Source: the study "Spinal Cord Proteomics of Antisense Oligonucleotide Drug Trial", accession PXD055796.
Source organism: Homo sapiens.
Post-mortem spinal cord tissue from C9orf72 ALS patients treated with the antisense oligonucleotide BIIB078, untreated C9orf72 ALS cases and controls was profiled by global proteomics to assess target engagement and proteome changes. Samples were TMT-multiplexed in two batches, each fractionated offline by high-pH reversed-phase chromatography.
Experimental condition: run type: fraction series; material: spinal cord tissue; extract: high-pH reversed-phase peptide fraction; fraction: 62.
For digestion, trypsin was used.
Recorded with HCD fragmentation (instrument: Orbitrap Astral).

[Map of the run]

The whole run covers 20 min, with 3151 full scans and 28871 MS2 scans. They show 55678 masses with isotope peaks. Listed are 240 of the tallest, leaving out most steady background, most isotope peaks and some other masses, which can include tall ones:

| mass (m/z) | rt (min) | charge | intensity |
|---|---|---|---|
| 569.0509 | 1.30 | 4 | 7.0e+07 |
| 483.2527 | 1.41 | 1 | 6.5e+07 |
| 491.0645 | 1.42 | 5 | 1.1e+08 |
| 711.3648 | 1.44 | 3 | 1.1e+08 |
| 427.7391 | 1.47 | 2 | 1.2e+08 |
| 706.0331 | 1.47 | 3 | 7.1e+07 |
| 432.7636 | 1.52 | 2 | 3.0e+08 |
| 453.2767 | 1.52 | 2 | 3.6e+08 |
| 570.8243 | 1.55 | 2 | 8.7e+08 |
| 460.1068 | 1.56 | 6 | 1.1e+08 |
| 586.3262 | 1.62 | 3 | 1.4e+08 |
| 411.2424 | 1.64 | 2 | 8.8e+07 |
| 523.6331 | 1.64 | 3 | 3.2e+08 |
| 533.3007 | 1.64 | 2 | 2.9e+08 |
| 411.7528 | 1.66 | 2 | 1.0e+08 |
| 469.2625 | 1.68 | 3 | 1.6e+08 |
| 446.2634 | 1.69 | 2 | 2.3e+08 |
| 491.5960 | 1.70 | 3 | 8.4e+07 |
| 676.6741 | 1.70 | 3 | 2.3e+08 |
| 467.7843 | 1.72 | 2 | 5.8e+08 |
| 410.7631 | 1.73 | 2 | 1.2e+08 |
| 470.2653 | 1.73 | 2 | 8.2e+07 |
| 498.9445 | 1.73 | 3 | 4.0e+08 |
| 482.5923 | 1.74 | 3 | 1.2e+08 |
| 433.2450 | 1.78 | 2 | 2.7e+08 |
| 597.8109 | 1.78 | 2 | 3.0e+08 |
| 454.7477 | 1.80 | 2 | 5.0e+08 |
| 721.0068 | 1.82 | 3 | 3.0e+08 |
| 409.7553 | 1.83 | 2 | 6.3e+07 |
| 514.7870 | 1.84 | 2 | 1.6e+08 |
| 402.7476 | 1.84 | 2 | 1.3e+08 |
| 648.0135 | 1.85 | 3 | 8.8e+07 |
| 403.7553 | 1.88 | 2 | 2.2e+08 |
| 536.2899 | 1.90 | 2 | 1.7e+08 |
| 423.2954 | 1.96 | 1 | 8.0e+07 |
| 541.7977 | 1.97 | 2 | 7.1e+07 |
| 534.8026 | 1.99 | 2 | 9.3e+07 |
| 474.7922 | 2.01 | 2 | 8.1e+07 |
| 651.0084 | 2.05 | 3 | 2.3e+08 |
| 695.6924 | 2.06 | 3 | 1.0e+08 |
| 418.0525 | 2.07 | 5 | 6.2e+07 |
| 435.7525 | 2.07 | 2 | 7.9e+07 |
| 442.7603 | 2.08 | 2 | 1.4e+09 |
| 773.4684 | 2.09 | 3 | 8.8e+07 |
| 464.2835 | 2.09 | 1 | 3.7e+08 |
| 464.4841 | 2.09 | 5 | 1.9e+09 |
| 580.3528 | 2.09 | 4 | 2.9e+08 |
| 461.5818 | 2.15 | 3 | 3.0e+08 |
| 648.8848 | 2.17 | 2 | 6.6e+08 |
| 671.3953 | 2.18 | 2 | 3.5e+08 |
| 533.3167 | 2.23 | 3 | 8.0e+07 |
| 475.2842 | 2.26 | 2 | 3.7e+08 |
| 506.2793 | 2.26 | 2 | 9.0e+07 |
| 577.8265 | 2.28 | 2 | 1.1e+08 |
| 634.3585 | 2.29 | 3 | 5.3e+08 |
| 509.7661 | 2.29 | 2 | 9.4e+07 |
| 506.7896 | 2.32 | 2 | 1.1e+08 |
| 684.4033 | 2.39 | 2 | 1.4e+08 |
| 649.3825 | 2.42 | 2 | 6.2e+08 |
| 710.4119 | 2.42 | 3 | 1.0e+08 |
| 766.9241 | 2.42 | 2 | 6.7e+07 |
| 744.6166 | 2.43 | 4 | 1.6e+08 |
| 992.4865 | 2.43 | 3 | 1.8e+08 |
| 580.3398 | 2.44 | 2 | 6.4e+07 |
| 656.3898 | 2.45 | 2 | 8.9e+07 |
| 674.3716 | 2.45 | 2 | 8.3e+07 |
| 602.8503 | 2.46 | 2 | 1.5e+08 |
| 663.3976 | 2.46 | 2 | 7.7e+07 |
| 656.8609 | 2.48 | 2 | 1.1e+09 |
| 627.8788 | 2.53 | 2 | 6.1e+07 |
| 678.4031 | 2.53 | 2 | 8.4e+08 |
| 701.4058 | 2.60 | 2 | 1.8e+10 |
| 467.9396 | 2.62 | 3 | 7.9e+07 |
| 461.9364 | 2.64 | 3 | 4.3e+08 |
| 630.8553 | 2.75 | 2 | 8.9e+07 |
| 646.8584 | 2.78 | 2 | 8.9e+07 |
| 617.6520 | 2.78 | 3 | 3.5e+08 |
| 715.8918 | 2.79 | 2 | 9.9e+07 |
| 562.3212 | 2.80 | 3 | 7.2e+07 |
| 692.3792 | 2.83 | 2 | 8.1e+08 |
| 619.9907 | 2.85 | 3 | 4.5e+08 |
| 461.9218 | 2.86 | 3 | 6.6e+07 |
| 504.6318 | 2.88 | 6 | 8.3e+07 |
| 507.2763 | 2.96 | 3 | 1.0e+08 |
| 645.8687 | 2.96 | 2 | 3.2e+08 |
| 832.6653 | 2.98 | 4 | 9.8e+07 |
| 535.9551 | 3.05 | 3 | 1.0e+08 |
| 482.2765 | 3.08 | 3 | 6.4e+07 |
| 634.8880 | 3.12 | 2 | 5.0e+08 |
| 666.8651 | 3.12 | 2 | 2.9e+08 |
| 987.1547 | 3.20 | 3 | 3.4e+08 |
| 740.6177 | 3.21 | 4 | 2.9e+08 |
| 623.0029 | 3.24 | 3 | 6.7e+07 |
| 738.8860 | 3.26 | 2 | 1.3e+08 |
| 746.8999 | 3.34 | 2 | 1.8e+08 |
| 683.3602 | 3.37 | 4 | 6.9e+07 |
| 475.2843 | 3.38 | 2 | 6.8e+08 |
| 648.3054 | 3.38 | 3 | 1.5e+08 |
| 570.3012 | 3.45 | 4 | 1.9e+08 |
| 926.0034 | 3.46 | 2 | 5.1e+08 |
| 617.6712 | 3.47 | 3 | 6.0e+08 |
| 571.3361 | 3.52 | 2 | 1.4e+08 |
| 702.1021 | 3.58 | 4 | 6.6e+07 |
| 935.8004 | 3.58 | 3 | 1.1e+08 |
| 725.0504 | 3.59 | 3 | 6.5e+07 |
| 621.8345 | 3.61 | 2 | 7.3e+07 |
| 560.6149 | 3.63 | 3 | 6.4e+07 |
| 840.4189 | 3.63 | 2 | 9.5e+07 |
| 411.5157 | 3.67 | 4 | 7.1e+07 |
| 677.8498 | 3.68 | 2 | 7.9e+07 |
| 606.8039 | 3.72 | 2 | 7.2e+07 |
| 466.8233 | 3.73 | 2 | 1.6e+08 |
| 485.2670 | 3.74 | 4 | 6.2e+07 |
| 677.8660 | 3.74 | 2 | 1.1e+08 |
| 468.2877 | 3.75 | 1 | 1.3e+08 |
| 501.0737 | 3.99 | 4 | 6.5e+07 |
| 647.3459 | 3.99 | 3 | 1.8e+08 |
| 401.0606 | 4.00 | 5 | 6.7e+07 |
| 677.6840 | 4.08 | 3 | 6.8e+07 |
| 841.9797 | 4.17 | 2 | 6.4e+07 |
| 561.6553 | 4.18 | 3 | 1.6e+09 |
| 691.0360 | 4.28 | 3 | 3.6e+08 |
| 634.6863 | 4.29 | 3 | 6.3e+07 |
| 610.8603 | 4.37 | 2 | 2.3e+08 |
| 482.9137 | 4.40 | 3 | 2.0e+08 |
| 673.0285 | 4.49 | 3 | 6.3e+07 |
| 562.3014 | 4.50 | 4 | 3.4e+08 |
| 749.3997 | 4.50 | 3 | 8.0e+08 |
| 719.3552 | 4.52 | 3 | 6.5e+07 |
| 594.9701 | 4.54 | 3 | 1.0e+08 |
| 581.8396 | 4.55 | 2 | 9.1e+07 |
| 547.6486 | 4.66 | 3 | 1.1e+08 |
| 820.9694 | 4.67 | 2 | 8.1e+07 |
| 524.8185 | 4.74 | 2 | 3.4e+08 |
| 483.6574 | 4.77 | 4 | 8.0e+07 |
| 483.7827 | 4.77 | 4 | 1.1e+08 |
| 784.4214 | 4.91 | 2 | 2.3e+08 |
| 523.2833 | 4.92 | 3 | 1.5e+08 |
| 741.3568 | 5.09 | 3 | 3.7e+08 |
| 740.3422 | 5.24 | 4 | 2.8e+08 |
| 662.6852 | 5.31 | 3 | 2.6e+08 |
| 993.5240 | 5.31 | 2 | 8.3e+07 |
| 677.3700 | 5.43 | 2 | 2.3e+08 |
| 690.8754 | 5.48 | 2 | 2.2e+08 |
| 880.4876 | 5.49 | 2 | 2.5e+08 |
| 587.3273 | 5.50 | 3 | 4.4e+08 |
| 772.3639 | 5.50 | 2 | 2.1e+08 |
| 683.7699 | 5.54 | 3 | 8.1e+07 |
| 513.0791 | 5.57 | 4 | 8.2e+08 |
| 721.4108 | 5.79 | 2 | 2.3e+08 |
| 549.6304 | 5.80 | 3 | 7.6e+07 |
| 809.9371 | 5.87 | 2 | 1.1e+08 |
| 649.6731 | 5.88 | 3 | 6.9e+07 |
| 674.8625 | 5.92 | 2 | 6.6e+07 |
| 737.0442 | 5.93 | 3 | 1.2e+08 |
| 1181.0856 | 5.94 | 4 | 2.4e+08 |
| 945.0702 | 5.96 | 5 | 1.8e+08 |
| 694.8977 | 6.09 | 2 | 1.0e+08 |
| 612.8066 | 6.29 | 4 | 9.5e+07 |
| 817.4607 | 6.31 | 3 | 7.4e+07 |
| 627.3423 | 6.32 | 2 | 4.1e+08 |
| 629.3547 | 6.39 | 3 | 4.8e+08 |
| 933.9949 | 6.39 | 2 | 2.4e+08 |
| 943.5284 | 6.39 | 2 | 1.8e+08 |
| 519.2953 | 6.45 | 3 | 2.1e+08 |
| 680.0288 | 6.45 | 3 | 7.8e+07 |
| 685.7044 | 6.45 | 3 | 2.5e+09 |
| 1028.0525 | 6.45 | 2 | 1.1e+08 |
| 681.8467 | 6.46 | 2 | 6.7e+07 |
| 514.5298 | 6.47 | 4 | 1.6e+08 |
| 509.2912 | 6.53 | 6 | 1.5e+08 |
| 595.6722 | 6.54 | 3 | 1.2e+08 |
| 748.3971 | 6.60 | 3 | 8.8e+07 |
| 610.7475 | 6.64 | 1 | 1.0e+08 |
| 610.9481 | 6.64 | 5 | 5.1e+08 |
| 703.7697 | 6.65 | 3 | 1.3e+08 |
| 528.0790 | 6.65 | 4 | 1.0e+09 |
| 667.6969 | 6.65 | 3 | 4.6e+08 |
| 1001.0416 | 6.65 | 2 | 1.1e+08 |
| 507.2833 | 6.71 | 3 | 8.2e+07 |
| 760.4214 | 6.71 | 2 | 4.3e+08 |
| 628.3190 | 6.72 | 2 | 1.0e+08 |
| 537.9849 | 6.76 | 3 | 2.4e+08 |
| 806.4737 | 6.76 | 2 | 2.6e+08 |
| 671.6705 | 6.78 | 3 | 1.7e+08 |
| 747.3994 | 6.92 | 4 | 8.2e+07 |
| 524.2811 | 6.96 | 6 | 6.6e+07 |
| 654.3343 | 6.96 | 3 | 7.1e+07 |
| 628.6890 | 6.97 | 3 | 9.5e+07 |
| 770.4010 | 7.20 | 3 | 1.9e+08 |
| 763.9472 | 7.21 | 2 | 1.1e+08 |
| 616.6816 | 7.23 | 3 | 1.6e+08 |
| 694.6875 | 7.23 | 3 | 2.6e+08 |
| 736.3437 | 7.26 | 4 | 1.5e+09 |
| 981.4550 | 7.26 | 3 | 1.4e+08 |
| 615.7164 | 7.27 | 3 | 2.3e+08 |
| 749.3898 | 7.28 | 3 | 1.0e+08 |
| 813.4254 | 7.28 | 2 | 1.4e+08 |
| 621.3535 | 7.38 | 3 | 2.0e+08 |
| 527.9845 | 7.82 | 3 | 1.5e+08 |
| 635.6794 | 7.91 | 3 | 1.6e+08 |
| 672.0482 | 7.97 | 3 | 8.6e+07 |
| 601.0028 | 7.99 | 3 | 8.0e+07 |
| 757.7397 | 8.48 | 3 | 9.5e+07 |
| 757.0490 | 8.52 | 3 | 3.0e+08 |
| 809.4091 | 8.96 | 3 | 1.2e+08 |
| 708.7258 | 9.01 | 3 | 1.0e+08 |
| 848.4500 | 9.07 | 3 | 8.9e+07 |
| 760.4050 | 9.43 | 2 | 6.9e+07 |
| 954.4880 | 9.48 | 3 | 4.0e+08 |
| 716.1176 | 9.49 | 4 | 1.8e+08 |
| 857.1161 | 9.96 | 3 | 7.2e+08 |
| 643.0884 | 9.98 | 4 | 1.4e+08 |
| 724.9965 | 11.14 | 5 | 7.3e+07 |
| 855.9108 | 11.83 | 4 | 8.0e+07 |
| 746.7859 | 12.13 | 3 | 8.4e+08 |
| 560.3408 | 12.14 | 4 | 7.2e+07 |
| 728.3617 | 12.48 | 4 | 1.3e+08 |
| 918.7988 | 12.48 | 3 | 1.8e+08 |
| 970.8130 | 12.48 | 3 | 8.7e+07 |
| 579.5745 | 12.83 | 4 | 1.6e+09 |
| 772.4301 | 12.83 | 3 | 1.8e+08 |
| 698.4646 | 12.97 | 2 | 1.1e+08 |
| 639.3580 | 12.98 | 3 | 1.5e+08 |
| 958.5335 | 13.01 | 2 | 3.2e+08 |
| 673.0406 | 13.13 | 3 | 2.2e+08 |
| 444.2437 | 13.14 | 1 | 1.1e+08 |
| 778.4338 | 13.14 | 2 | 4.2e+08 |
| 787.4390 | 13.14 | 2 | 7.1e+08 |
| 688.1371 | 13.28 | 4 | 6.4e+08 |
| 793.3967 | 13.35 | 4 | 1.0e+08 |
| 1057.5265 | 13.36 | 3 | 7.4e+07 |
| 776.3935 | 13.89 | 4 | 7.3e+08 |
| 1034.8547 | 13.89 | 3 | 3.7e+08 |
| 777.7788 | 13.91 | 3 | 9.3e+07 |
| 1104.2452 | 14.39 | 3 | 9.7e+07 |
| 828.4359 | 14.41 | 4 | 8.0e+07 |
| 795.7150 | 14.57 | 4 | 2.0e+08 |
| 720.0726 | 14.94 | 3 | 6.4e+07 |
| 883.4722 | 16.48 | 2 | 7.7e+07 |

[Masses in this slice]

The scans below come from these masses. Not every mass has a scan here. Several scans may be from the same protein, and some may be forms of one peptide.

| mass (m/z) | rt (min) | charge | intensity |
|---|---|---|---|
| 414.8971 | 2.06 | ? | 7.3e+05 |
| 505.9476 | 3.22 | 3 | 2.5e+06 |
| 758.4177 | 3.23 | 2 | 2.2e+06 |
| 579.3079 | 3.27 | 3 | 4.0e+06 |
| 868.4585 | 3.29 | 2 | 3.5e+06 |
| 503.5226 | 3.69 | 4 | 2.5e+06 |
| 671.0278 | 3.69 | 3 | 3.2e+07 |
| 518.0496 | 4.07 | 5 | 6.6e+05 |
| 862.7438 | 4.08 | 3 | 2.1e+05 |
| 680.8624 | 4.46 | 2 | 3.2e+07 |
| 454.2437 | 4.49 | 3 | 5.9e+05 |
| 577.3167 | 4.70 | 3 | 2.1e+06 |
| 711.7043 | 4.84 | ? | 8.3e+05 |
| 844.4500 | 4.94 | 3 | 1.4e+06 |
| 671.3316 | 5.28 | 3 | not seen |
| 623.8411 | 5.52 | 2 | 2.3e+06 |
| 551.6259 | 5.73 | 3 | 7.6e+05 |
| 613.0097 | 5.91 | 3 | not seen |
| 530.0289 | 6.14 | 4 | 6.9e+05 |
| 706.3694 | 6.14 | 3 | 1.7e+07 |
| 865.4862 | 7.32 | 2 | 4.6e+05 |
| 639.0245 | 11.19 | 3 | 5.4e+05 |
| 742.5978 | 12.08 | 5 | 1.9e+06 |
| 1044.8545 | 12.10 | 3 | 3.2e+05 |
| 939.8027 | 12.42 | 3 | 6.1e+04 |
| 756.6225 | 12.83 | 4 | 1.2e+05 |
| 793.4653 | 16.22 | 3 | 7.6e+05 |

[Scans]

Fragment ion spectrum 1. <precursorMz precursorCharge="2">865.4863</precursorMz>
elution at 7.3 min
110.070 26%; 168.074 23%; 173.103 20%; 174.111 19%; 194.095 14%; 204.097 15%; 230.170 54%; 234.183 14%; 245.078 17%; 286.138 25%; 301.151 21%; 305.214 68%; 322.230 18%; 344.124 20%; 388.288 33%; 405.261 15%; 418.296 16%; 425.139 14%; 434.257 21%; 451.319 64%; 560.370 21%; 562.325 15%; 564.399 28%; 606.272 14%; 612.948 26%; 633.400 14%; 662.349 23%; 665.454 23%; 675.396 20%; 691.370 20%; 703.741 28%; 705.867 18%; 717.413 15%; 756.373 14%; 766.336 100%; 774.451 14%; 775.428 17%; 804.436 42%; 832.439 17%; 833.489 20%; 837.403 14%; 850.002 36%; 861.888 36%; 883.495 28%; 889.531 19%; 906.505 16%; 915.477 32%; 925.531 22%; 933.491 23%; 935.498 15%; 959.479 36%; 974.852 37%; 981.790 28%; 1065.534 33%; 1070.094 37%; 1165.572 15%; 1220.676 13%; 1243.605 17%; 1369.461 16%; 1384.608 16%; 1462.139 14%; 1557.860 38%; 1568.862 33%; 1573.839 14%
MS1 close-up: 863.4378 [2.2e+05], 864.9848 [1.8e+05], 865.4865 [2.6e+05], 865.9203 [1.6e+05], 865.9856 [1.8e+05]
Assignments:
451.319: y1+ +K(tmtpro)
564.399: y2+ +I
665.454: y3+ +T
925.531: y5+ +EM
434.257: b1+ +(tmtpro)-E
562.325: b2+ +Q
691.370: b3+ +E
804.436: b4+ +L
933.491: b5+ +E
1165.572: b7+ +MT
915.477: b5-H2O+
305.214: tag ion
Proposed sequence: (tmtpro)-EQELEMTIK(tmtpro) picked at isotope +1 (99%)
Source protein: Golgin subfamily A member 4 (GOLGA4, Q13439)

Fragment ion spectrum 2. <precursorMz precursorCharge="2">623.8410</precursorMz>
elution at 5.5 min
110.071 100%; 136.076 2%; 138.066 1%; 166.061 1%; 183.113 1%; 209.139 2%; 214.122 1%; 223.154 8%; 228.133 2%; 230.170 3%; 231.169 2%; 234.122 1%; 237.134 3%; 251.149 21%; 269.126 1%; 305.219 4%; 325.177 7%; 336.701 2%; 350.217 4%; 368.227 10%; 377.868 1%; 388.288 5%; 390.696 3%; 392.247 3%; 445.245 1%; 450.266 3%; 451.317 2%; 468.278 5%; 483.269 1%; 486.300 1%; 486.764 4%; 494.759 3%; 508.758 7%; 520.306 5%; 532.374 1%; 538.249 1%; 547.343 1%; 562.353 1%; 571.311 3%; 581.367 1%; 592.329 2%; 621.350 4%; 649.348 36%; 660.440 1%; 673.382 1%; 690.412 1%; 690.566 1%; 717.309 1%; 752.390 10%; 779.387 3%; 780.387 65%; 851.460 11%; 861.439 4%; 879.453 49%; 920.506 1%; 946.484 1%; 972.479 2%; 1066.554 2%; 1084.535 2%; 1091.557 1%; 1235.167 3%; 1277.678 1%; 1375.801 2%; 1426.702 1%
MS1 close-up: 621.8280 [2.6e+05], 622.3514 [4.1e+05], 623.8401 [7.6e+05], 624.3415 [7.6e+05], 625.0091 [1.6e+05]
Assignments:
231.169: y2+ +LV
368.227: y3+ +H
392.247: b1+ +(tmtpro)-S
520.306: b2+ +Q
649.348: b3+ +E
780.387: b4+ +M
879.453: b5+ +V
508.758: b6++ +H
350.217: y3-H2O+
861.439: b5-H2O+
621.350: a3+
752.390: a4+
851.460: a5+
209.139: internal-VH-CO
223.154: internal-HL-CO
237.134: internal-VH
251.149: internal-HL
110.071: Imm-H
Proposed sequence: (tmtpro)-SQEMVHLV (98%)
Source protein: CD44 antigen (CD44, P16070)

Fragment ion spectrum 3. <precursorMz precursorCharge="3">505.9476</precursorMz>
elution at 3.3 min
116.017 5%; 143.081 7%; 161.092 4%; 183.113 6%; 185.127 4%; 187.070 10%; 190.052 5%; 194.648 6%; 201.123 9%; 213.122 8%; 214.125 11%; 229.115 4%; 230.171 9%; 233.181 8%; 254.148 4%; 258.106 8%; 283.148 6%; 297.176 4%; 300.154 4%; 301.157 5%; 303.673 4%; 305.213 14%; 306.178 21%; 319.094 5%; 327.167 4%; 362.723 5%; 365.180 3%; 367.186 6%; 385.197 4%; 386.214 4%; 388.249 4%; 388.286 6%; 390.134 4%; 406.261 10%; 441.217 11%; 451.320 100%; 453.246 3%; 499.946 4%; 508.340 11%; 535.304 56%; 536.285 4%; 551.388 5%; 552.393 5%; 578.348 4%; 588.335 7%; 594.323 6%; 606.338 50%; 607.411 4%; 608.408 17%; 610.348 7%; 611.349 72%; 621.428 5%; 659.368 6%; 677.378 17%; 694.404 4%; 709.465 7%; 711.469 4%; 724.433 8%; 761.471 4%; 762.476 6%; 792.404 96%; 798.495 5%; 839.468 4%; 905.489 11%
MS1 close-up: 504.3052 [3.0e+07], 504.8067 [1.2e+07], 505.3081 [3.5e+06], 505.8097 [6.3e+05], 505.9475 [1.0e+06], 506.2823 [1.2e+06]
Assignments:
451.320: y1+ +K(tmtpro)
611.349: y2+ +C(cam)
306.178: y2++
724.433: y3+ +L
362.723: y3++
839.468: y4+ +D
406.261: b1+ +(tmtpro)-T
535.304: b2+ +E
606.338: b3+ +A
677.378: b4+ +A
792.404: b5+ +D
905.489: b6+ +L
594.323: y2-NH3+
588.335: b3-H2O+
659.368: b4-H2O+
578.348: a3+
499.946: precursor-H2O+++
143.081: internal-AA
187.070: internal-AD
258.106: internal-AAD
300.154: internal-ADL
305.213: tag ion
Proposed sequence: (tmtpro)-TEAADLC(cam)K(tmtpro) (99%)
Source protein: CD44 antigen (CD44, P16070)

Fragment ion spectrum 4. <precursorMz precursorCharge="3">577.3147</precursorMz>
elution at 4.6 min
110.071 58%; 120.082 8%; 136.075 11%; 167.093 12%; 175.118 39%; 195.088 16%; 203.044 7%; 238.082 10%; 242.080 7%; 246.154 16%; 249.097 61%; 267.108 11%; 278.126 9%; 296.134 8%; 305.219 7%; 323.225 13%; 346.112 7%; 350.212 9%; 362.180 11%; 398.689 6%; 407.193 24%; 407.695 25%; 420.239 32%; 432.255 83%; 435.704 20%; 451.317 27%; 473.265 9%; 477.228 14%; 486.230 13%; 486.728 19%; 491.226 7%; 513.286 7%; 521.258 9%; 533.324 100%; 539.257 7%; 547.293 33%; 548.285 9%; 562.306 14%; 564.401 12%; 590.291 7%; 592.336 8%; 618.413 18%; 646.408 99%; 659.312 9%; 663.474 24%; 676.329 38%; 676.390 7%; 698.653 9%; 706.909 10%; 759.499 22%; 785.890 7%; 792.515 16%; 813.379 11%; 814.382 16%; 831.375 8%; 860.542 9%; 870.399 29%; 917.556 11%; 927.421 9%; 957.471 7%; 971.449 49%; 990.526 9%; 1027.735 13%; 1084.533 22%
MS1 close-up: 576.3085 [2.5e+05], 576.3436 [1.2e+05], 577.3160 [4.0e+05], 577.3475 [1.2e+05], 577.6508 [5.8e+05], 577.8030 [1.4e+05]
Assignments:
175.118: y1+ +R
432.255: y4+ +GTV
547.293: y5+ +D
676.329: y6+ +E
813.379: y7+ +H
407.193: y7++
870.399: y8+ +G
435.704: y8++
971.449: y9+ +T
486.230: y9++
1084.533: y10+ +L
362.180: y10+++
420.239: b1+ +(tmtpro)-D
533.324: b2+ +L
646.408: b3+ +L
759.499: b4+ +L
860.542: b5+ +T
917.556: b6+ +G
592.336: b8++ +HE
398.689: y7-NH3++
477.228: y9-H2O++
618.413: a3+
167.093: internal-GH-CO
195.088: internal-GH
249.097: internal-HE-H2O
267.108: internal-HE
278.126: internal-TGH-H2O
296.134: internal-TGH
110.071: Imm-H
407.695: y7++ iso1
Proposed sequence: (tmtpro)-DLLLTGHEDGTVR (99%)
Source protein: LLGL scribble cell polarity complex component 2 (LLGL2, Q6P1M3)

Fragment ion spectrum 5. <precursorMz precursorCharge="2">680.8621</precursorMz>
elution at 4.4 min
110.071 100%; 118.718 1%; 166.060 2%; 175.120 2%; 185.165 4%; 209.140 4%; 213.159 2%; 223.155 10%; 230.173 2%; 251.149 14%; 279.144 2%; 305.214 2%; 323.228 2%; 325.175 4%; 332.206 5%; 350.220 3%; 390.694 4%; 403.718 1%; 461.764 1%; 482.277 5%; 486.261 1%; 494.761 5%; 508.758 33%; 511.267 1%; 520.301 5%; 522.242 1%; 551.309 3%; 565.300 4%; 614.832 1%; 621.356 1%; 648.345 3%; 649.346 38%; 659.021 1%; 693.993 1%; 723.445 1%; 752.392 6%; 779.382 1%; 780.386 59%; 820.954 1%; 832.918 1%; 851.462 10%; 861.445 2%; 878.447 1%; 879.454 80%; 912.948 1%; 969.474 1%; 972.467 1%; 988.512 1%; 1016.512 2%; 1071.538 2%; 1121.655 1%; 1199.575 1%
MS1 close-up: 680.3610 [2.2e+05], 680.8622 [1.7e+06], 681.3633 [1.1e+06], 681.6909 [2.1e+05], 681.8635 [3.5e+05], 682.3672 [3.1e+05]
Compared with scan 2, the neutral mass is about 114.04 Da heavier. Shared peaks include that scan's b2+, b3+, b4+, b5+ and b6++. Moved by the same mass: scan 2's y3+ to 482.277 (y4+ here).
Assignments:
482.277: y4+
969.474: y8+
520.301: b2+ +(tmtpro)-SQ
649.346: b3+ +E
780.386: b4+ +M
879.454: b5+ +V
1016.512: b6+ +H
508.758: b6++
565.300: b7++ +L
614.832: b8++ +V
861.445: b5-H2O+
621.356: a3+
752.392: a4+
851.462: a5+
988.512: a6+
185.165: internal-LV-CO
213.159: internal-LV
223.155: internal-HL-CO
251.149: internal-HL
350.220: internal-VHL
110.071: Imm-H
305.214: tag ion
Proposed sequence: (tmtpro)-SQEMVHLVN (99%)
Source protein: CD44 antigen (CD44, P16070)

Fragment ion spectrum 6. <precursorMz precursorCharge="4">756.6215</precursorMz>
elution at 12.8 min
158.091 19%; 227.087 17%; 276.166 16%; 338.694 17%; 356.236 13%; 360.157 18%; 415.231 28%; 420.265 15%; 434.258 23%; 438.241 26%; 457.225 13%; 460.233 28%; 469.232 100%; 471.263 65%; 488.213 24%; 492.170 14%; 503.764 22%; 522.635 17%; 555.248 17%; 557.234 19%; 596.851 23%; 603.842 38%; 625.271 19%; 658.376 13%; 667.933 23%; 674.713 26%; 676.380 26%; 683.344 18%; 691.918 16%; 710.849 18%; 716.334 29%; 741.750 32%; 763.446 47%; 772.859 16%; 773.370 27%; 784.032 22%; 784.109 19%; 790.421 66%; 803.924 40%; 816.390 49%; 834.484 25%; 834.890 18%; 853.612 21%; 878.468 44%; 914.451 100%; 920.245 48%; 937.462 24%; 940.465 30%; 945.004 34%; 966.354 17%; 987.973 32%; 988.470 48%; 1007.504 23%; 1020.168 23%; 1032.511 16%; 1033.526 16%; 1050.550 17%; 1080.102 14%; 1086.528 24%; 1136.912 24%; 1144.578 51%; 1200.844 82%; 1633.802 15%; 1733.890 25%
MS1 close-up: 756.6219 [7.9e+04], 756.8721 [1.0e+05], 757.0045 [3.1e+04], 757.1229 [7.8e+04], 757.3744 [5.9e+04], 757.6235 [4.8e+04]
Assignments:
276.166: y2+ +TR
763.446: y6+
878.468: y7+ +D
1007.504: y8+ +E
1144.578: y9+ +H
816.390: y13++
434.258: b1+ +(tmtpro)-E
676.380: b3+ +IE
790.421: b4+ +N
937.462: b5+ +M(ox)
1050.550: b6+ +I
158.091: y1-NH3+
658.376: b3-H2O+
1033.526: b6-NH3+
360.157: internal-PDF
488.213: internal-PDFQ
625.271: internal-PDFQH
Proposed sequence: (tmtpro)-EIENM(ox)ILNDPDFQHEDLNFLTR (99%)
Source protein: Peroxisomal acyl-coenzyme A oxidase 1 (ACOX1, Q15067)

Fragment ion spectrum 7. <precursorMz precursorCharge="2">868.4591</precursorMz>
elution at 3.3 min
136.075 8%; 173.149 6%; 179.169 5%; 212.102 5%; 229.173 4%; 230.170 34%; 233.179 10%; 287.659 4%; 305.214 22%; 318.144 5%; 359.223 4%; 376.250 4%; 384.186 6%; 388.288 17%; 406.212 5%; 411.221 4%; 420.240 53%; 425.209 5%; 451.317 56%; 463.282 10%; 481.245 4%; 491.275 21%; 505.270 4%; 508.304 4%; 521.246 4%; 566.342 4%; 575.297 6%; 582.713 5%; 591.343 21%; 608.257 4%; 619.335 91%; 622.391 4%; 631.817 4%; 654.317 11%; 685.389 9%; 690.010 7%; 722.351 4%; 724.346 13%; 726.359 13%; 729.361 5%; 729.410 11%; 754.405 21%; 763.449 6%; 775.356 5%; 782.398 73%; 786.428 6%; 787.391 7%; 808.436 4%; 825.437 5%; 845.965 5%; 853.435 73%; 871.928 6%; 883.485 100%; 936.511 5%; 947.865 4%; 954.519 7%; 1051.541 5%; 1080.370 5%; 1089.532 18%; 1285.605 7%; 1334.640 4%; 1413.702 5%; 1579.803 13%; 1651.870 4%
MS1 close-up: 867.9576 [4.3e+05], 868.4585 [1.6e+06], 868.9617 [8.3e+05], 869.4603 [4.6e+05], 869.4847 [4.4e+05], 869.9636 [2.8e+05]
Assignments:
451.317: y1+ +K(tmtpro)
566.342: y2+ +D
729.410: y3+ +Y
786.428: y4+ +G
883.485: y5+ +P
954.519: y6+ +A
420.240: b1+ +(tmtpro)-D
491.275: b2+ +A
619.335: b3+ +Q
782.398: b4+ +Y
853.435: b5+ +A
1285.605: b9+
936.511: y6-H2O+
463.282: a2+
591.343: a3+
754.405: a4+
825.437: a5+
318.144: internal-PGY
136.075: Imm-Y
305.214: tag ion
Proposed sequence: (tmtpro)-DAQYAPGYDK(tmtpro) (99%)
Source protein: Complement factor B (CFB, P00751)

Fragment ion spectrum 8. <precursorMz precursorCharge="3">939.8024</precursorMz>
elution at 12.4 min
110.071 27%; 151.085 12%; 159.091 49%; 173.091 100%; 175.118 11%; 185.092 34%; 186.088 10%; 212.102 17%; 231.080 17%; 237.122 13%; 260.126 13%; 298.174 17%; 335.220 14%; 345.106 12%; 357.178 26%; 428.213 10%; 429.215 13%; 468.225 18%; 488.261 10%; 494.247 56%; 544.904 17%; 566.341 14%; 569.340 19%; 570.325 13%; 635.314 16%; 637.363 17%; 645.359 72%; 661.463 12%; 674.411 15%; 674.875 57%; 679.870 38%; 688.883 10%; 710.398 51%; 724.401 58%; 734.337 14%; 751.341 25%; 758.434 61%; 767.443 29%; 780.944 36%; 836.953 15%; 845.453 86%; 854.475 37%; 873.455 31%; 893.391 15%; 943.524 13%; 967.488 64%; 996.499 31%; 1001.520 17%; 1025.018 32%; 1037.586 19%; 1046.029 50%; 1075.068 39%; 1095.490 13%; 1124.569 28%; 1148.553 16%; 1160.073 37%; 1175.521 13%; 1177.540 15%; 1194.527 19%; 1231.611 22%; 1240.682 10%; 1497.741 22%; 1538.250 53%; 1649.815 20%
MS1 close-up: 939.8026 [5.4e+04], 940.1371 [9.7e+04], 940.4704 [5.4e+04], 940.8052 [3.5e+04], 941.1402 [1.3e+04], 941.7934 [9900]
Assignments:
173.091: y2+ +PG
260.126: y3+ +S
357.178: y4+ +P
428.213: y5+ +A
645.359: b4+
758.434: b5+ +L
688.883: b11++
724.401: b12++ +A
780.944: b13++ +L
845.453: b14++ +E
967.488: b16++ +DE
1124.569: b19++ +GWA
1160.073: b20++ +A
1037.586: b8-H2O+
679.870: b11-H2O++
185.092: internal-PS
635.314: internal-PSHALE
110.071: Imm-H
159.091: Imm-W
Proposed sequence: (tmtpro)-AGPDLPSLPSHALEDEGWAAAAPSPG (99%)
Source protein: Cdc42 effector protein 4 (CDC42EP4, Q9H3Q1)

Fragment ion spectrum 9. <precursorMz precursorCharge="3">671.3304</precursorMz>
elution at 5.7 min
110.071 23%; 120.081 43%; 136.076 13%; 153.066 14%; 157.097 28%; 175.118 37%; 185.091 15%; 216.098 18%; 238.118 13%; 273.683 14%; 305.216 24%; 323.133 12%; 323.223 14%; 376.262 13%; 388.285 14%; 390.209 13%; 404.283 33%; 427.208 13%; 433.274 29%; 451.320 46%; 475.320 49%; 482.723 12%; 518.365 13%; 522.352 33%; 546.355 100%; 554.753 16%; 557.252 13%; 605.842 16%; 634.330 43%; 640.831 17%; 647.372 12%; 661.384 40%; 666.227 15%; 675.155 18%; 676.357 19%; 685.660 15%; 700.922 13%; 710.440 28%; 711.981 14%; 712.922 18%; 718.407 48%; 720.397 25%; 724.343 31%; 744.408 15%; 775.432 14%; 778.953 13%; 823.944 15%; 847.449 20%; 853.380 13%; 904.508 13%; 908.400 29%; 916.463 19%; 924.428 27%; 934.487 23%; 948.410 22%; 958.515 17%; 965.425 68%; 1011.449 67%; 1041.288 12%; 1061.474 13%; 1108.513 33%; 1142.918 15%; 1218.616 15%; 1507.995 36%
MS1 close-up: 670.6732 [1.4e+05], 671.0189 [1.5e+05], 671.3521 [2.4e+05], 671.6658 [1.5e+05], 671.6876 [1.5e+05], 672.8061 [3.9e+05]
Assignments:
175.118: y1+ +R
390.209: y3+ +SQ
634.330: y5+ +PF
908.400: y7+ +NC(cam)
965.425: y8+ +G
433.274: b2+ +(tmtpro)-AG
546.355: b3+ +I
661.384: b4+ +D
718.407: b5+ +G
847.449: b6+ +E
934.487: b7+ +S
1218.616: b10+ +IGN
948.410: y8-NH3+
1061.474: y9-NH3+
916.463: b7-H2O+
518.365: a3+
120.081: Imm-F
305.216: tag ion
Proposed sequence: (tmtpro)-AGIDGESIGNC(cam)PFSQR (99%)
Source protein: Chloride intracellular channel protein 5 (CLIC5, Q9NZA1)

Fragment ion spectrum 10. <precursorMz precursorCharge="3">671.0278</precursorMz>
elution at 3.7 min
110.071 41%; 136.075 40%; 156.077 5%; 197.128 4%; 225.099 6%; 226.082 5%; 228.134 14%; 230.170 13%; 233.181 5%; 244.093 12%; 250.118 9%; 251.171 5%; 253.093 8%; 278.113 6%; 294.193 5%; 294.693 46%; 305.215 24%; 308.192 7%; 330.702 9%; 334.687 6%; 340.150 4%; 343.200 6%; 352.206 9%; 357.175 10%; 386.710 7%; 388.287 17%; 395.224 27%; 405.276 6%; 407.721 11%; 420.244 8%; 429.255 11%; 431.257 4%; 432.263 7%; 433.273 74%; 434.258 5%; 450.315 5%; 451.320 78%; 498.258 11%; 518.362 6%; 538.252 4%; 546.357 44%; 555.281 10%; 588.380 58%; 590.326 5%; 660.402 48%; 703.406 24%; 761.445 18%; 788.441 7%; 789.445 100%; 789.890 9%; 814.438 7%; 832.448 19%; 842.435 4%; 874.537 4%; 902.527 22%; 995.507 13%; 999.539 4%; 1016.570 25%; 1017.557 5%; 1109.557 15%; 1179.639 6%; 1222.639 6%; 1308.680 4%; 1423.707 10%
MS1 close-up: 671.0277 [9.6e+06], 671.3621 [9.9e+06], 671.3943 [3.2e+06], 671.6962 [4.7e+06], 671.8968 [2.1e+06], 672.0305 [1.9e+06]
Assignments:
451.320: y1+ +K(tmtpro)
588.380: y2+ +H
294.693: y2++
703.406: y3+ +D
352.206: y3++
832.448: y4+ +E
995.507: y5+ +Y
498.258: y5++
1109.557: y6+ +N
555.281: y6++
1222.639: y7+ +I
433.273: b1+ +(tmtpro)-Q
546.357: b2+ +L
660.402: b3+ +N
789.445: b4+ +E
902.527: b5+ +I
1016.570: b6+ +N
1179.639: b7+ +Y
1308.680: b8+ +E
1423.707: b9+ +D
343.200: y3-H2O++
814.438: y4-H2O+
407.721: y4-H2O++
999.539: b6-NH3+
405.276: a1+
518.362: a2+
761.445: a4+
874.537: a5+
225.099: internal-DH-CO
226.082: internal-NE-H2O
228.134: internal-LN
244.093: internal-NE
250.118: internal-NY-CO
253.093: internal-DH
278.113: internal-NY
357.175: internal-LNE
110.071: Imm-H
136.075: Imm-Y
305.215: tag ion
Proposed sequence: (tmtpro)-QLNEINYEDHK(tmtpro) (99%)
Source protein: Complement factor B (CFB, P00751)

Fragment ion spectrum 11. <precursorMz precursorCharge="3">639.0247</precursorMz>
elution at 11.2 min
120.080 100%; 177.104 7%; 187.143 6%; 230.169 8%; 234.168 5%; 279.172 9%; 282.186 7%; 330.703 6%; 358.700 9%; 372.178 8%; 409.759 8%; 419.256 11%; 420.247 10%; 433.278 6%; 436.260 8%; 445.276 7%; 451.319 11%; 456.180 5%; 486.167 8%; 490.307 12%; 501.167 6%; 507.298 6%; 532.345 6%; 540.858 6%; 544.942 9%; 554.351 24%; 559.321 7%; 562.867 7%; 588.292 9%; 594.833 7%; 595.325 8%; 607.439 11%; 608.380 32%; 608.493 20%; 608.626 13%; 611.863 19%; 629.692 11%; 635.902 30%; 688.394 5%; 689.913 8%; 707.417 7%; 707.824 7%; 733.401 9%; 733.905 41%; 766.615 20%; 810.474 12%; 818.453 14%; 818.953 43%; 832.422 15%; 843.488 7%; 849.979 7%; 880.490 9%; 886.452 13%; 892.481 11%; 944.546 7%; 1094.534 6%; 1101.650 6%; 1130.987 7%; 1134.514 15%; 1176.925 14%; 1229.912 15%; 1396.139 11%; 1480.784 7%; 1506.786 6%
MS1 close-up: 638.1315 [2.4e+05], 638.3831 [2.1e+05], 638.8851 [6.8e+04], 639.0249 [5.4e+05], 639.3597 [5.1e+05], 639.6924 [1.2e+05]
Assignments:
279.172: y2+ +FL
554.351: b4++
611.863: b5++ +D
733.905: b7++ +ED
818.953: b9++ +LG
892.481: b10++ +F
120.080: Imm-F
Proposed sequence: (tmtpro)-EK(tmtpro)LQDEDLGFL (55%) or anything else (45%)
Source protein: Complement factor B (CFB, P00751), if the peptide is right

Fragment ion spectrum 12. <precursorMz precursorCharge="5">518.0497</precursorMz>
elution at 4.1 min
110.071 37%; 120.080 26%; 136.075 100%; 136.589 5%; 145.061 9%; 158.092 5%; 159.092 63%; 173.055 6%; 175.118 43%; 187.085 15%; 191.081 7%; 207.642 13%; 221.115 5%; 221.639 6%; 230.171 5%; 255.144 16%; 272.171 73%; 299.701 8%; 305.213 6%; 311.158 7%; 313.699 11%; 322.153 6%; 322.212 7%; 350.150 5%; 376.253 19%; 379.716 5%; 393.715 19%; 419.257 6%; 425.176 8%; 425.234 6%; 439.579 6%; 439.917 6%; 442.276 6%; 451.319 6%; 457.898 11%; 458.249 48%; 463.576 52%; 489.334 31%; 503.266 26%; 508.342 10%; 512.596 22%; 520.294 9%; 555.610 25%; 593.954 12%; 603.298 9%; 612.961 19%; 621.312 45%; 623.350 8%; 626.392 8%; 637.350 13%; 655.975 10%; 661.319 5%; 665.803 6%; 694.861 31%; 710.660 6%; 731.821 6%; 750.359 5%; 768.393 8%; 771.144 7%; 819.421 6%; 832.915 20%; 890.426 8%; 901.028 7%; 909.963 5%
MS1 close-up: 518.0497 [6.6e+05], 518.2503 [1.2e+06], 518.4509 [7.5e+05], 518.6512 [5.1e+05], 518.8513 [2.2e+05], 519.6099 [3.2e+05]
Assignments:
175.118: y1+ +R
272.171: y2+ +P
136.589: y2++
458.249: y3+ +W
621.312: y4+ +Y
311.158: y4++
750.359: y5+ +E
376.253: b1+ +(tmtpro)-A
489.334: b2+ +I
626.392: b3+ +H
313.699: b3++
393.715: b4++ +C(cam)
520.294: b6++ +PR
637.350: b8++ +PH
425.234: b8+++
694.861: b9++ +D
463.576: b9+++
768.393: b10++ +F
512.596: b10+++
832.915: b11++ +E
555.610: b11+++
890.426: b12++ +N(deam)
593.954: b12+++
612.961: b13+++ +G
655.975: b14+++ +E
158.092: y1-NH3+
255.144: y2-NH3+
221.115: y3-NH3++
603.298: y4-H2O+
145.061: internal-N(deam)G-CO
173.055: internal-N(deam)G
322.153: internal-YW-CO
350.150: internal-YW
110.071: Imm-H
120.080: Imm-F
136.075: Imm-Y
159.092: Imm-W
305.213: tag ion
Proposed sequence: (tmtpro)-AIHC(cam)PRPHDFEN(deam)GEYWPR (95%)
Source protein: Complement factor B (CFB, P00751)

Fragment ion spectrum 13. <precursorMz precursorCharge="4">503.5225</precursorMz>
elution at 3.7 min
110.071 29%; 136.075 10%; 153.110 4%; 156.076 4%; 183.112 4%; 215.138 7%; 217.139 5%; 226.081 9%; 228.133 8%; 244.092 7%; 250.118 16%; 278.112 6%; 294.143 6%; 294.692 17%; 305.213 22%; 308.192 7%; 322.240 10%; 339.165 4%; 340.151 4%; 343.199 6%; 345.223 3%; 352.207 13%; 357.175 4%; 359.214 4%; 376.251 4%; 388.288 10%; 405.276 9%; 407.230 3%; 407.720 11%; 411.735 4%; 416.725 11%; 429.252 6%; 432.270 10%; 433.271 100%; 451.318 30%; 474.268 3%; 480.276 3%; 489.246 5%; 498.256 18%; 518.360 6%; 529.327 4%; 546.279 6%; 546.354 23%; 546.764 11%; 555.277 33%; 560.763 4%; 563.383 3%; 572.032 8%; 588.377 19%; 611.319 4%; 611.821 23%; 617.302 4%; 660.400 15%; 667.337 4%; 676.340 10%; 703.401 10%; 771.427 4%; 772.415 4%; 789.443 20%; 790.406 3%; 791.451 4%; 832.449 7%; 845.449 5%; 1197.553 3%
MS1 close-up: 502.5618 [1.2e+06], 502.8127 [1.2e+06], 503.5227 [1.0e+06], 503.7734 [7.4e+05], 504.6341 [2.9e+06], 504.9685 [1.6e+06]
The same neutral mass as scan 10, in a different charge state and at about the same time. The peaks in common include that scan's y1+, y2+, y2++, y3+, y3++, y4+, y5++ and y6++.
Assignments:
451.318: y1+ +K(tmtpro)
588.377: y2+ +H
294.692: y2++
703.401: y3+ +D
352.207: y3++
832.449: y4+ +E
416.725: y4++
498.256: y5++ +Y
555.277: y6++ +N
611.821: y7++ +I
676.340: y8++ +E
489.246: y9+++ +N
433.271: b1+ +(tmtpro)-Q
546.354: b2+ +L
660.400: b3+ +N
789.443: b4+ +E
343.199: y3-H2O++
407.720: y4-H2O++
546.279: y6-H2O++
546.764: y6-NH3++
667.337: y8-H2O++
529.327: b2-NH3+
771.427: b4-H2O+
772.415: b4-NH3+
405.276: a1+
518.360: a2+
226.081: internal-NE-H2O
228.133: internal-LN
244.092: internal-NE
250.118: internal-NY-CO
278.112: internal-NY
339.165: internal-LNE-H2O
357.175: internal-LNE
110.071: Imm-H
136.075: Imm-Y
305.213: tag ion
Proposed sequence: (tmtpro)-QLNEINYEDHK(tmtpro) (99%)
Source protein: Complement factor B (CFB, P00751)

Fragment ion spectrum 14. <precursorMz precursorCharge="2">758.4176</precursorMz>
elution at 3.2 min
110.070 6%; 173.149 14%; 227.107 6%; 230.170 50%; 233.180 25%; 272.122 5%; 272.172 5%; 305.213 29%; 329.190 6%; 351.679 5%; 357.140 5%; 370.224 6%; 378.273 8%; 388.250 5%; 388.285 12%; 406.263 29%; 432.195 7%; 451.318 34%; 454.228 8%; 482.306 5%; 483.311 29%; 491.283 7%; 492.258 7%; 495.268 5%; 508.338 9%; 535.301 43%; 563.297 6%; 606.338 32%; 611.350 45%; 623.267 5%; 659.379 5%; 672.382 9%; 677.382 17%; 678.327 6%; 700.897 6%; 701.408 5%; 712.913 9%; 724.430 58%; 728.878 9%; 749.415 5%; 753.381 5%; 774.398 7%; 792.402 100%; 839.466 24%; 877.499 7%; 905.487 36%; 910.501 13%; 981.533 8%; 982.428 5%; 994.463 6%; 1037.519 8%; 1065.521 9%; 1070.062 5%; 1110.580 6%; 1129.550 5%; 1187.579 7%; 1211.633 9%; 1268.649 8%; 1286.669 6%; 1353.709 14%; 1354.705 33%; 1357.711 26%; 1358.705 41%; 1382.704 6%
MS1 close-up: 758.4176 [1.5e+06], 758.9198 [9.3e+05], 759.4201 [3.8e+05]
The same neutral mass as scan 3, in a different charge state and at about the same time. Recurring here: that scan's b3+, b4+, b5+, b6+, y1+, y2+, y3+ and y4+.
Assignments:
451.318: y1+ +K(tmtpro)
611.350: y2+ +C(cam)
724.430: y3+ +L
839.466: y4+ +D
910.501: y5+ +A
981.533: y6+ +A
1110.580: y7+ +E
406.263: b1+ +(tmtpro)-T
535.301: b2+ +E
606.338: b3+ +A
677.382: b4+ +A
792.402: b5+ +D
905.487: b6+ +L
1065.521: b7+ +C(cam)
659.379: b4-H2O+
774.398: b5-H2O+
378.273: a1+
877.499: a6+
1037.519: a7+
749.415: precursor-H2O++
272.122: internal-EAA
305.213: tag ion
Proposed sequence: (tmtpro)-TEAADLC(cam)K(tmtpro) (99%)
Source protein: CD44 antigen (CD44, P16070)

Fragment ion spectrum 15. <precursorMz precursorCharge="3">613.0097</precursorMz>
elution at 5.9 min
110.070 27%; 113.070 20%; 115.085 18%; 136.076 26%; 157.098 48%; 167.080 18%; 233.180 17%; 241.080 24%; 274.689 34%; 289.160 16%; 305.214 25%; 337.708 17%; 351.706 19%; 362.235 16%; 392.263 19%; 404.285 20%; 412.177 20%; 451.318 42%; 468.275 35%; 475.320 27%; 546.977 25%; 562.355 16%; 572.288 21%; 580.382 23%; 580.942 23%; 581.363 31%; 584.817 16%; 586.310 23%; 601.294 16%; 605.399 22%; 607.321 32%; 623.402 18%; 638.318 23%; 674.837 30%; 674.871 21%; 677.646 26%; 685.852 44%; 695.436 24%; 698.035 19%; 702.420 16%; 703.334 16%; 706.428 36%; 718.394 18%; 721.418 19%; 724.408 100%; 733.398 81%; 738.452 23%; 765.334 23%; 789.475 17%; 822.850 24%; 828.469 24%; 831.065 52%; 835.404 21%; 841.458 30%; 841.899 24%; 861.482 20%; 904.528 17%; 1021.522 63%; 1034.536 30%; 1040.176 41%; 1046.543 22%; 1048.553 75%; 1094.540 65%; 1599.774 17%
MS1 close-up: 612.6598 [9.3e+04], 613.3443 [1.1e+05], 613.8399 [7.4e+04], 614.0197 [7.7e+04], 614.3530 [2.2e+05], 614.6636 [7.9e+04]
Assignments:
451.318: y1+ +K(tmtpro)
274.689: y2++ +P
605.399: y3+ +G
789.475: y5+ +PS
362.235: b1+ +(tmtpro)-G
475.320: b2+ +I
733.398: b4+ +EE
1048.553: b7+ +LSD
337.708: y4-H2O++
828.469: b5-H2O+
305.214: tag ion
Proposed sequence: (tmtpro)-GIEELSDPSGPK(tmtpro) (99%)
Source protein: Ribosomal protein S6 kinase delta-1 (RPS6KC1, Q96S38)

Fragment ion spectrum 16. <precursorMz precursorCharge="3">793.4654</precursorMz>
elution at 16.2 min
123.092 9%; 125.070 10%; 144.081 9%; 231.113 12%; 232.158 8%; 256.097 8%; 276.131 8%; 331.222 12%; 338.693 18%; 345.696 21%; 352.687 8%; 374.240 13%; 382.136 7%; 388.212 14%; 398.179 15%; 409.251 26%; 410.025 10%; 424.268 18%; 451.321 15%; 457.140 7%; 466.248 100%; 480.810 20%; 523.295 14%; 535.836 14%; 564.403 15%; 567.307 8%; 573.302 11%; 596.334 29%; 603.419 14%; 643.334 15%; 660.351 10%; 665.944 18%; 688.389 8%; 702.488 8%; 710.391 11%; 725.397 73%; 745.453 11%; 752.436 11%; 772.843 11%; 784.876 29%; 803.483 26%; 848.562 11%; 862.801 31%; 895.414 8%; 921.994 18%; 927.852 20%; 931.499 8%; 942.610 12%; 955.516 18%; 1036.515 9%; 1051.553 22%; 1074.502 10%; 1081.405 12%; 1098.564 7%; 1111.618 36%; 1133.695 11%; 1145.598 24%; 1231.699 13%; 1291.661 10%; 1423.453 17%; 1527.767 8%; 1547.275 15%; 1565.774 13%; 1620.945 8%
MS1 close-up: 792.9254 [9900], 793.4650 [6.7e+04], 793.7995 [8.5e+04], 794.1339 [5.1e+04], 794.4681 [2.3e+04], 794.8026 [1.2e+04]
Assignments:
451.321: y1+ +K(tmtpro)
564.403: y2+ +L
424.268: y4++ +PW
480.810: y5++ +L
567.307: b2+ +(tmtpro)-DF
352.687: b3++ +H
931.499: b5+ +IN
466.248: b5++
596.334: b7++ +LF
660.351: b8++ +Q
Proposed sequence: (tmtpro)-DFHINLFQVLPWLK(tmtpro) (99%)
Source protein: Complement factor B (CFB, P00751)

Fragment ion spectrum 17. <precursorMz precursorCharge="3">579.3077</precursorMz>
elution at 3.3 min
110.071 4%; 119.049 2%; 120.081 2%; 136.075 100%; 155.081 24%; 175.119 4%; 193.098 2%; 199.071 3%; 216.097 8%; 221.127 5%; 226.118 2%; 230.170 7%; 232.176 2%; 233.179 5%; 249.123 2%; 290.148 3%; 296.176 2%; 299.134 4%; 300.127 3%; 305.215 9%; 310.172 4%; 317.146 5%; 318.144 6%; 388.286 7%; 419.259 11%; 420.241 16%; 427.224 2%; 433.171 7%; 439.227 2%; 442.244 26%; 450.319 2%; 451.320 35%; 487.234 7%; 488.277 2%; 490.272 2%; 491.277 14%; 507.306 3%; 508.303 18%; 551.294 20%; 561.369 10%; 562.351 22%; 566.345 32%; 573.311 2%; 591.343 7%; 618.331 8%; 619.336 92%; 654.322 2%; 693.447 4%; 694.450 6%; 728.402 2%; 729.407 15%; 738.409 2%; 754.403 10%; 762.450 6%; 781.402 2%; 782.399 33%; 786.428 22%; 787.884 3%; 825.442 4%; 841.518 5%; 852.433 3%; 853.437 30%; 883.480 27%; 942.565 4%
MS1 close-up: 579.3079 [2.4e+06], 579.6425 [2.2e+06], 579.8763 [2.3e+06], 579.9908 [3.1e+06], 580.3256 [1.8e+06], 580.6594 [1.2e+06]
The same neutral mass as scan 7, in a different charge state and at about the same time. Shared peaks include that scan's b3+, b4+, b5+, y1+, y2+, y3+, y4+ and y5+.
Assignments:
451.320: y1+ +K(tmtpro)
566.345: y2+ +D
729.407: y3+ +Y
786.428: y4+ +G
883.480: y5+ +P
442.244: y5++
420.241: b1+ +(tmtpro)-D
491.277: b2+ +A
619.336: b3+ +Q
782.399: b4+ +Y
853.437: b5+ +A
591.343: a3+
754.403: a4+
825.442: a5+
573.311: precursor-H2O+++
155.081: internal-PG
226.118: internal-APG
318.144: internal-PGY
433.171: internal-PGYD
136.075: Imm-Y
305.215: tag ion
Proposed sequence: (tmtpro)-DAQYAPGYDK(tmtpro) (99%)
Source protein: Complement factor B (CFB, P00751)

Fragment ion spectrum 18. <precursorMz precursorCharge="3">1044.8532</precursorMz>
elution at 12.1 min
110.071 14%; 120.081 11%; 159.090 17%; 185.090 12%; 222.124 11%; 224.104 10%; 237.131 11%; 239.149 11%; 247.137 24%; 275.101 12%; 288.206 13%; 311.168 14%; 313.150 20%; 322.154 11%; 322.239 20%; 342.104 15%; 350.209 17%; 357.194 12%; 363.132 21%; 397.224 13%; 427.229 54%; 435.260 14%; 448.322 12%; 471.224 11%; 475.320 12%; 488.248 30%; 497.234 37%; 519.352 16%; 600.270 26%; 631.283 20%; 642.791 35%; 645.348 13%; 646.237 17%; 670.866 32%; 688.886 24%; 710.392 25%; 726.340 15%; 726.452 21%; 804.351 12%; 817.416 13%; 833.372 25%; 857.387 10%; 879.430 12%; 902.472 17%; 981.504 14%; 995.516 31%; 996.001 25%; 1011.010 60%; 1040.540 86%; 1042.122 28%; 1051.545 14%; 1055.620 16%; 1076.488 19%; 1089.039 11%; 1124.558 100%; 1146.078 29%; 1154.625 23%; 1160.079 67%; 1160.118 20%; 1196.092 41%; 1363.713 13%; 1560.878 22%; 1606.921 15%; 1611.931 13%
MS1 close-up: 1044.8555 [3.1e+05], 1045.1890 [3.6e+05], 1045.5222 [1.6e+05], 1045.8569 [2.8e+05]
Assignments:
247.137: y2+ +AR(cit)
488.248: y5+ +PGS
645.348: b4+
1055.620: b8+
688.886: b11++ +PSH
1560.878: b13+ +AL
996.001: b17++
1089.039: b18++ +W
1124.558: b19++ +A
1160.079: b20++ +A
471.224: y5-NH3+
726.340: y8-NH3+
311.168: internal-AAAP
313.150: internal-PGSA
497.234: internal-PSPGSA
110.071: Imm-H
159.090: Imm-W
Proposed sequence: (tmtpro)-AGPDLPSLPSHALEDEGWAAAAPSPGSAR(cit) (40%) or anything else (60%)
Source protein: Cdc42 effector protein 4 (CDC42EP4, Q9H3Q1), if the peptide is right

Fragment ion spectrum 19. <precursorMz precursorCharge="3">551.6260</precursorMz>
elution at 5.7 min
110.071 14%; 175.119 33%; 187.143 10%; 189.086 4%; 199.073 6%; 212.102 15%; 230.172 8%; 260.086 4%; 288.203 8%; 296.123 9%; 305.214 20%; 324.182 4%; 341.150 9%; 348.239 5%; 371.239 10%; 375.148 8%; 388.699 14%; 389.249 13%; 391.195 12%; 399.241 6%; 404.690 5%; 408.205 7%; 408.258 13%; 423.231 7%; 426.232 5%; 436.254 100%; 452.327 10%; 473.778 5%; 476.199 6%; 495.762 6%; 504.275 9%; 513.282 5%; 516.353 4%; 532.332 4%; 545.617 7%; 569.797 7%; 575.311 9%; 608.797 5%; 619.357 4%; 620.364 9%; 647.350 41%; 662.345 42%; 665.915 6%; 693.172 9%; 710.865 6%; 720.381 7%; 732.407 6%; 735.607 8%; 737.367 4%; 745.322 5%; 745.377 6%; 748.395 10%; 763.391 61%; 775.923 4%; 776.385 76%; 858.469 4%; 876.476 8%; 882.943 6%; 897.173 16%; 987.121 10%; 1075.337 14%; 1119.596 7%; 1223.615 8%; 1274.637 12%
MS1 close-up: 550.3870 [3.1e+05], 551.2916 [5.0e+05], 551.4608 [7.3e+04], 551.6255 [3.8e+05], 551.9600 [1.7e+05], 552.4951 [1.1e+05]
Assignments:
175.119: y1+ +R
288.203: y2+ +I
389.249: y3+ +T
504.275: y4+ +D
575.311: y5+ +A
662.345: y6+ +S
763.391: y7+ +T
876.476: y8+ +I
436.254: b1+ +(tmtpro)-M
647.350: b3+ +PN
776.385: b4+ +E
371.239: y3-H2O+
745.377: y7-H2O+
858.469: y8-H2O+
408.258: a1+
619.357: a3+
748.395: a4+
545.617: precursor-NH3+++
189.086: internal-TS
212.102: internal-PN
375.148: internal-TSAD
305.214: tag ion
620.364: a3+ iso1
Proposed sequence: (tmtpro)-MPNEITSADTIR picked at isotope +1 (99%)
Source protein: Sickle tail protein homolog (KIAA1217, Q5T5P2)

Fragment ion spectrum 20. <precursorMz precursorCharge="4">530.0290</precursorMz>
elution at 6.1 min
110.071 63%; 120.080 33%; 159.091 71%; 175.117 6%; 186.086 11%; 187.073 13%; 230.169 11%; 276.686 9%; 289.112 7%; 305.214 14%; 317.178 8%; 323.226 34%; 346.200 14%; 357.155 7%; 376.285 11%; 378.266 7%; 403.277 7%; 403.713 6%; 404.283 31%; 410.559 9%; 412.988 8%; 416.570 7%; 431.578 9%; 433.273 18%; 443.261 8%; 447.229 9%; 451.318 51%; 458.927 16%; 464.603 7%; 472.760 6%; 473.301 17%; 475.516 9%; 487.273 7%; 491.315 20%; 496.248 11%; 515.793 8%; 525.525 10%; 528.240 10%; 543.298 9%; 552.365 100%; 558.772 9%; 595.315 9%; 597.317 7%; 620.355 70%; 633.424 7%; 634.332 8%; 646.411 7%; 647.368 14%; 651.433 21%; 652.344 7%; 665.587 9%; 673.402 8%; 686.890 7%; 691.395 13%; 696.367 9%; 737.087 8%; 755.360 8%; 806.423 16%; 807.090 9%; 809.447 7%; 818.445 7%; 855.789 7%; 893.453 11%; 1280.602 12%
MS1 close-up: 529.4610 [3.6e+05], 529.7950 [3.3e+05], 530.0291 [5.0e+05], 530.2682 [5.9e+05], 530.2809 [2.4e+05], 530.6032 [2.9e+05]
Assignments:
451.318: y1+ +K(tmtpro)
552.365: y2+ +T
276.686: y2++
651.433: y3+ +V
404.283: b1+ +(tmtpro)-V
491.315: b2+ +S
620.355: b3+ +E
691.395: b4+ +A
806.423: b5+ +D
893.453: b6+ +S
1280.602: b10+
633.424: y3-H2O+
473.301: b2-H2O+
376.285: a1+
525.525: precursor-H2O++++
186.086: internal-NA
187.073: internal-AD
289.112: internal-SSN
159.091: Imm-W
305.214: tag ion
Proposed sequence: (tmtpro)-VSEADSSNADWVTK(tmtpro) (99%)
Source protein: Complement factor B (CFB, P00751)

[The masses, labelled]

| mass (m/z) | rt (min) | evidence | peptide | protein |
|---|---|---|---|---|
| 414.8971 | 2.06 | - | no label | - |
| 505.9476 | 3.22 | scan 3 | (tmtpro)-TEAADLC(cam)K(tmtpro) | CD44 |
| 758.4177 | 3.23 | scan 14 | (tmtpro)-TEAADLC(cam)K(tmtpro) | CD44 |
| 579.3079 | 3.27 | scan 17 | (tmtpro)-DAQYAPGYDK(tmtpro) | CFB |
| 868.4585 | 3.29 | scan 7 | (tmtpro)-DAQYAPGYDK(tmtpro) | CFB |
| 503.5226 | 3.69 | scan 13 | (tmtpro)-QLNEINYEDHK(tmtpro) | CFB |
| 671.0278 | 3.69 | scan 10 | (tmtpro)-QLNEINYEDHK(tmtpro) | CFB |
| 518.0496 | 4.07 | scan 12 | (tmtpro)-AIHC(cam)PRPHDFEN(deam)GEYWPR | CFB |
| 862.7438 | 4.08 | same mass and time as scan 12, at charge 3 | (tmtpro)-AIHC(cam)PRPHDFEN(deam)GEYWPR | CFB |
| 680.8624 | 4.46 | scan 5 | (tmtpro)-SQEMVHLVN | CD44 |
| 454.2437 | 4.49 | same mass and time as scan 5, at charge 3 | (tmtpro)-SQEMVHLVN | CD44 |
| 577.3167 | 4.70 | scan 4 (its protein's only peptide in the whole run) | (tmtpro)-DLLLTGHEDGTVR | LLGL2 (rests on one peptide) |
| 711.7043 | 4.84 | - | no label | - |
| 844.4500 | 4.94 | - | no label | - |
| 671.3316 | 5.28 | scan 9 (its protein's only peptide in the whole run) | (tmtpro)-AGIDGESIGNC(cam)PFSQR | CLIC5 (rests on one peptide) |
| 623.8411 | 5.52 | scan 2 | (tmtpro)-SQEMVHLV | CD44 |
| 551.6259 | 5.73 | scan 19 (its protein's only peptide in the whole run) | (tmtpro)-MPNEITSADTIR picked at isotope +1 | KIAA1217 (rests on one peptide) |
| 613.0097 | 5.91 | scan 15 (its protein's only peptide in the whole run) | (tmtpro)-GIEELSDPSGPK(tmtpro) | RPS6KC1 (rests on one peptide) |
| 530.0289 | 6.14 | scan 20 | (tmtpro)-VSEADSSNADWVTK(tmtpro) | CFB |
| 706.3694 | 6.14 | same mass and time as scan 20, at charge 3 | (tmtpro)-VSEADSSNADWVTK(tmtpro) | CFB |
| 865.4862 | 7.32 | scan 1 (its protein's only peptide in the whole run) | (tmtpro)-EQELEMTIK(tmtpro) picked at isotope +1 | GOLGA4 (rests on one peptide) |
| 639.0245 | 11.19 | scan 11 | (tmtpro)-EK(tmtpro)LQDEDLGFL (uncertain) | CFB, if the peptide is right |
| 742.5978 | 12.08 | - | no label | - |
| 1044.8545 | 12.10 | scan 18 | (tmtpro)-AGPDLPSLPSHALEDEGWAAAAPSPGSAR(cit) (only a guess) | CDC42EP4, if the peptide is right |
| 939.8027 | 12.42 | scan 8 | (tmtpro)-AGPDLPSLPSHALEDEGWAAAAPSPG | CDC42EP4 |
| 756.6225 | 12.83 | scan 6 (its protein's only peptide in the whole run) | (tmtpro)-EIENM(ox)ILNDPDFQHEDLNFLTR | ACOX1 (rests on one peptide) |
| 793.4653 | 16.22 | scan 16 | (tmtpro)-DFHINLFQVLPWLK(tmtpro) | CFB |

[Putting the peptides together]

- Scans 2, 3, 5 and 14: 3 peptides of CD44 antigen (CD44, P16070). These scans cover residues 47-54 and 706-714 of its 742 residues.
- Scans 7, 10, 12, 13, 16, 17 and 20: 5 peptides of Complement factor B (CFB, P00751). These scans cover residues 100-117, 324-348, 659-668 and 740-753 of its 764 residues. Scan 11 may belong here too.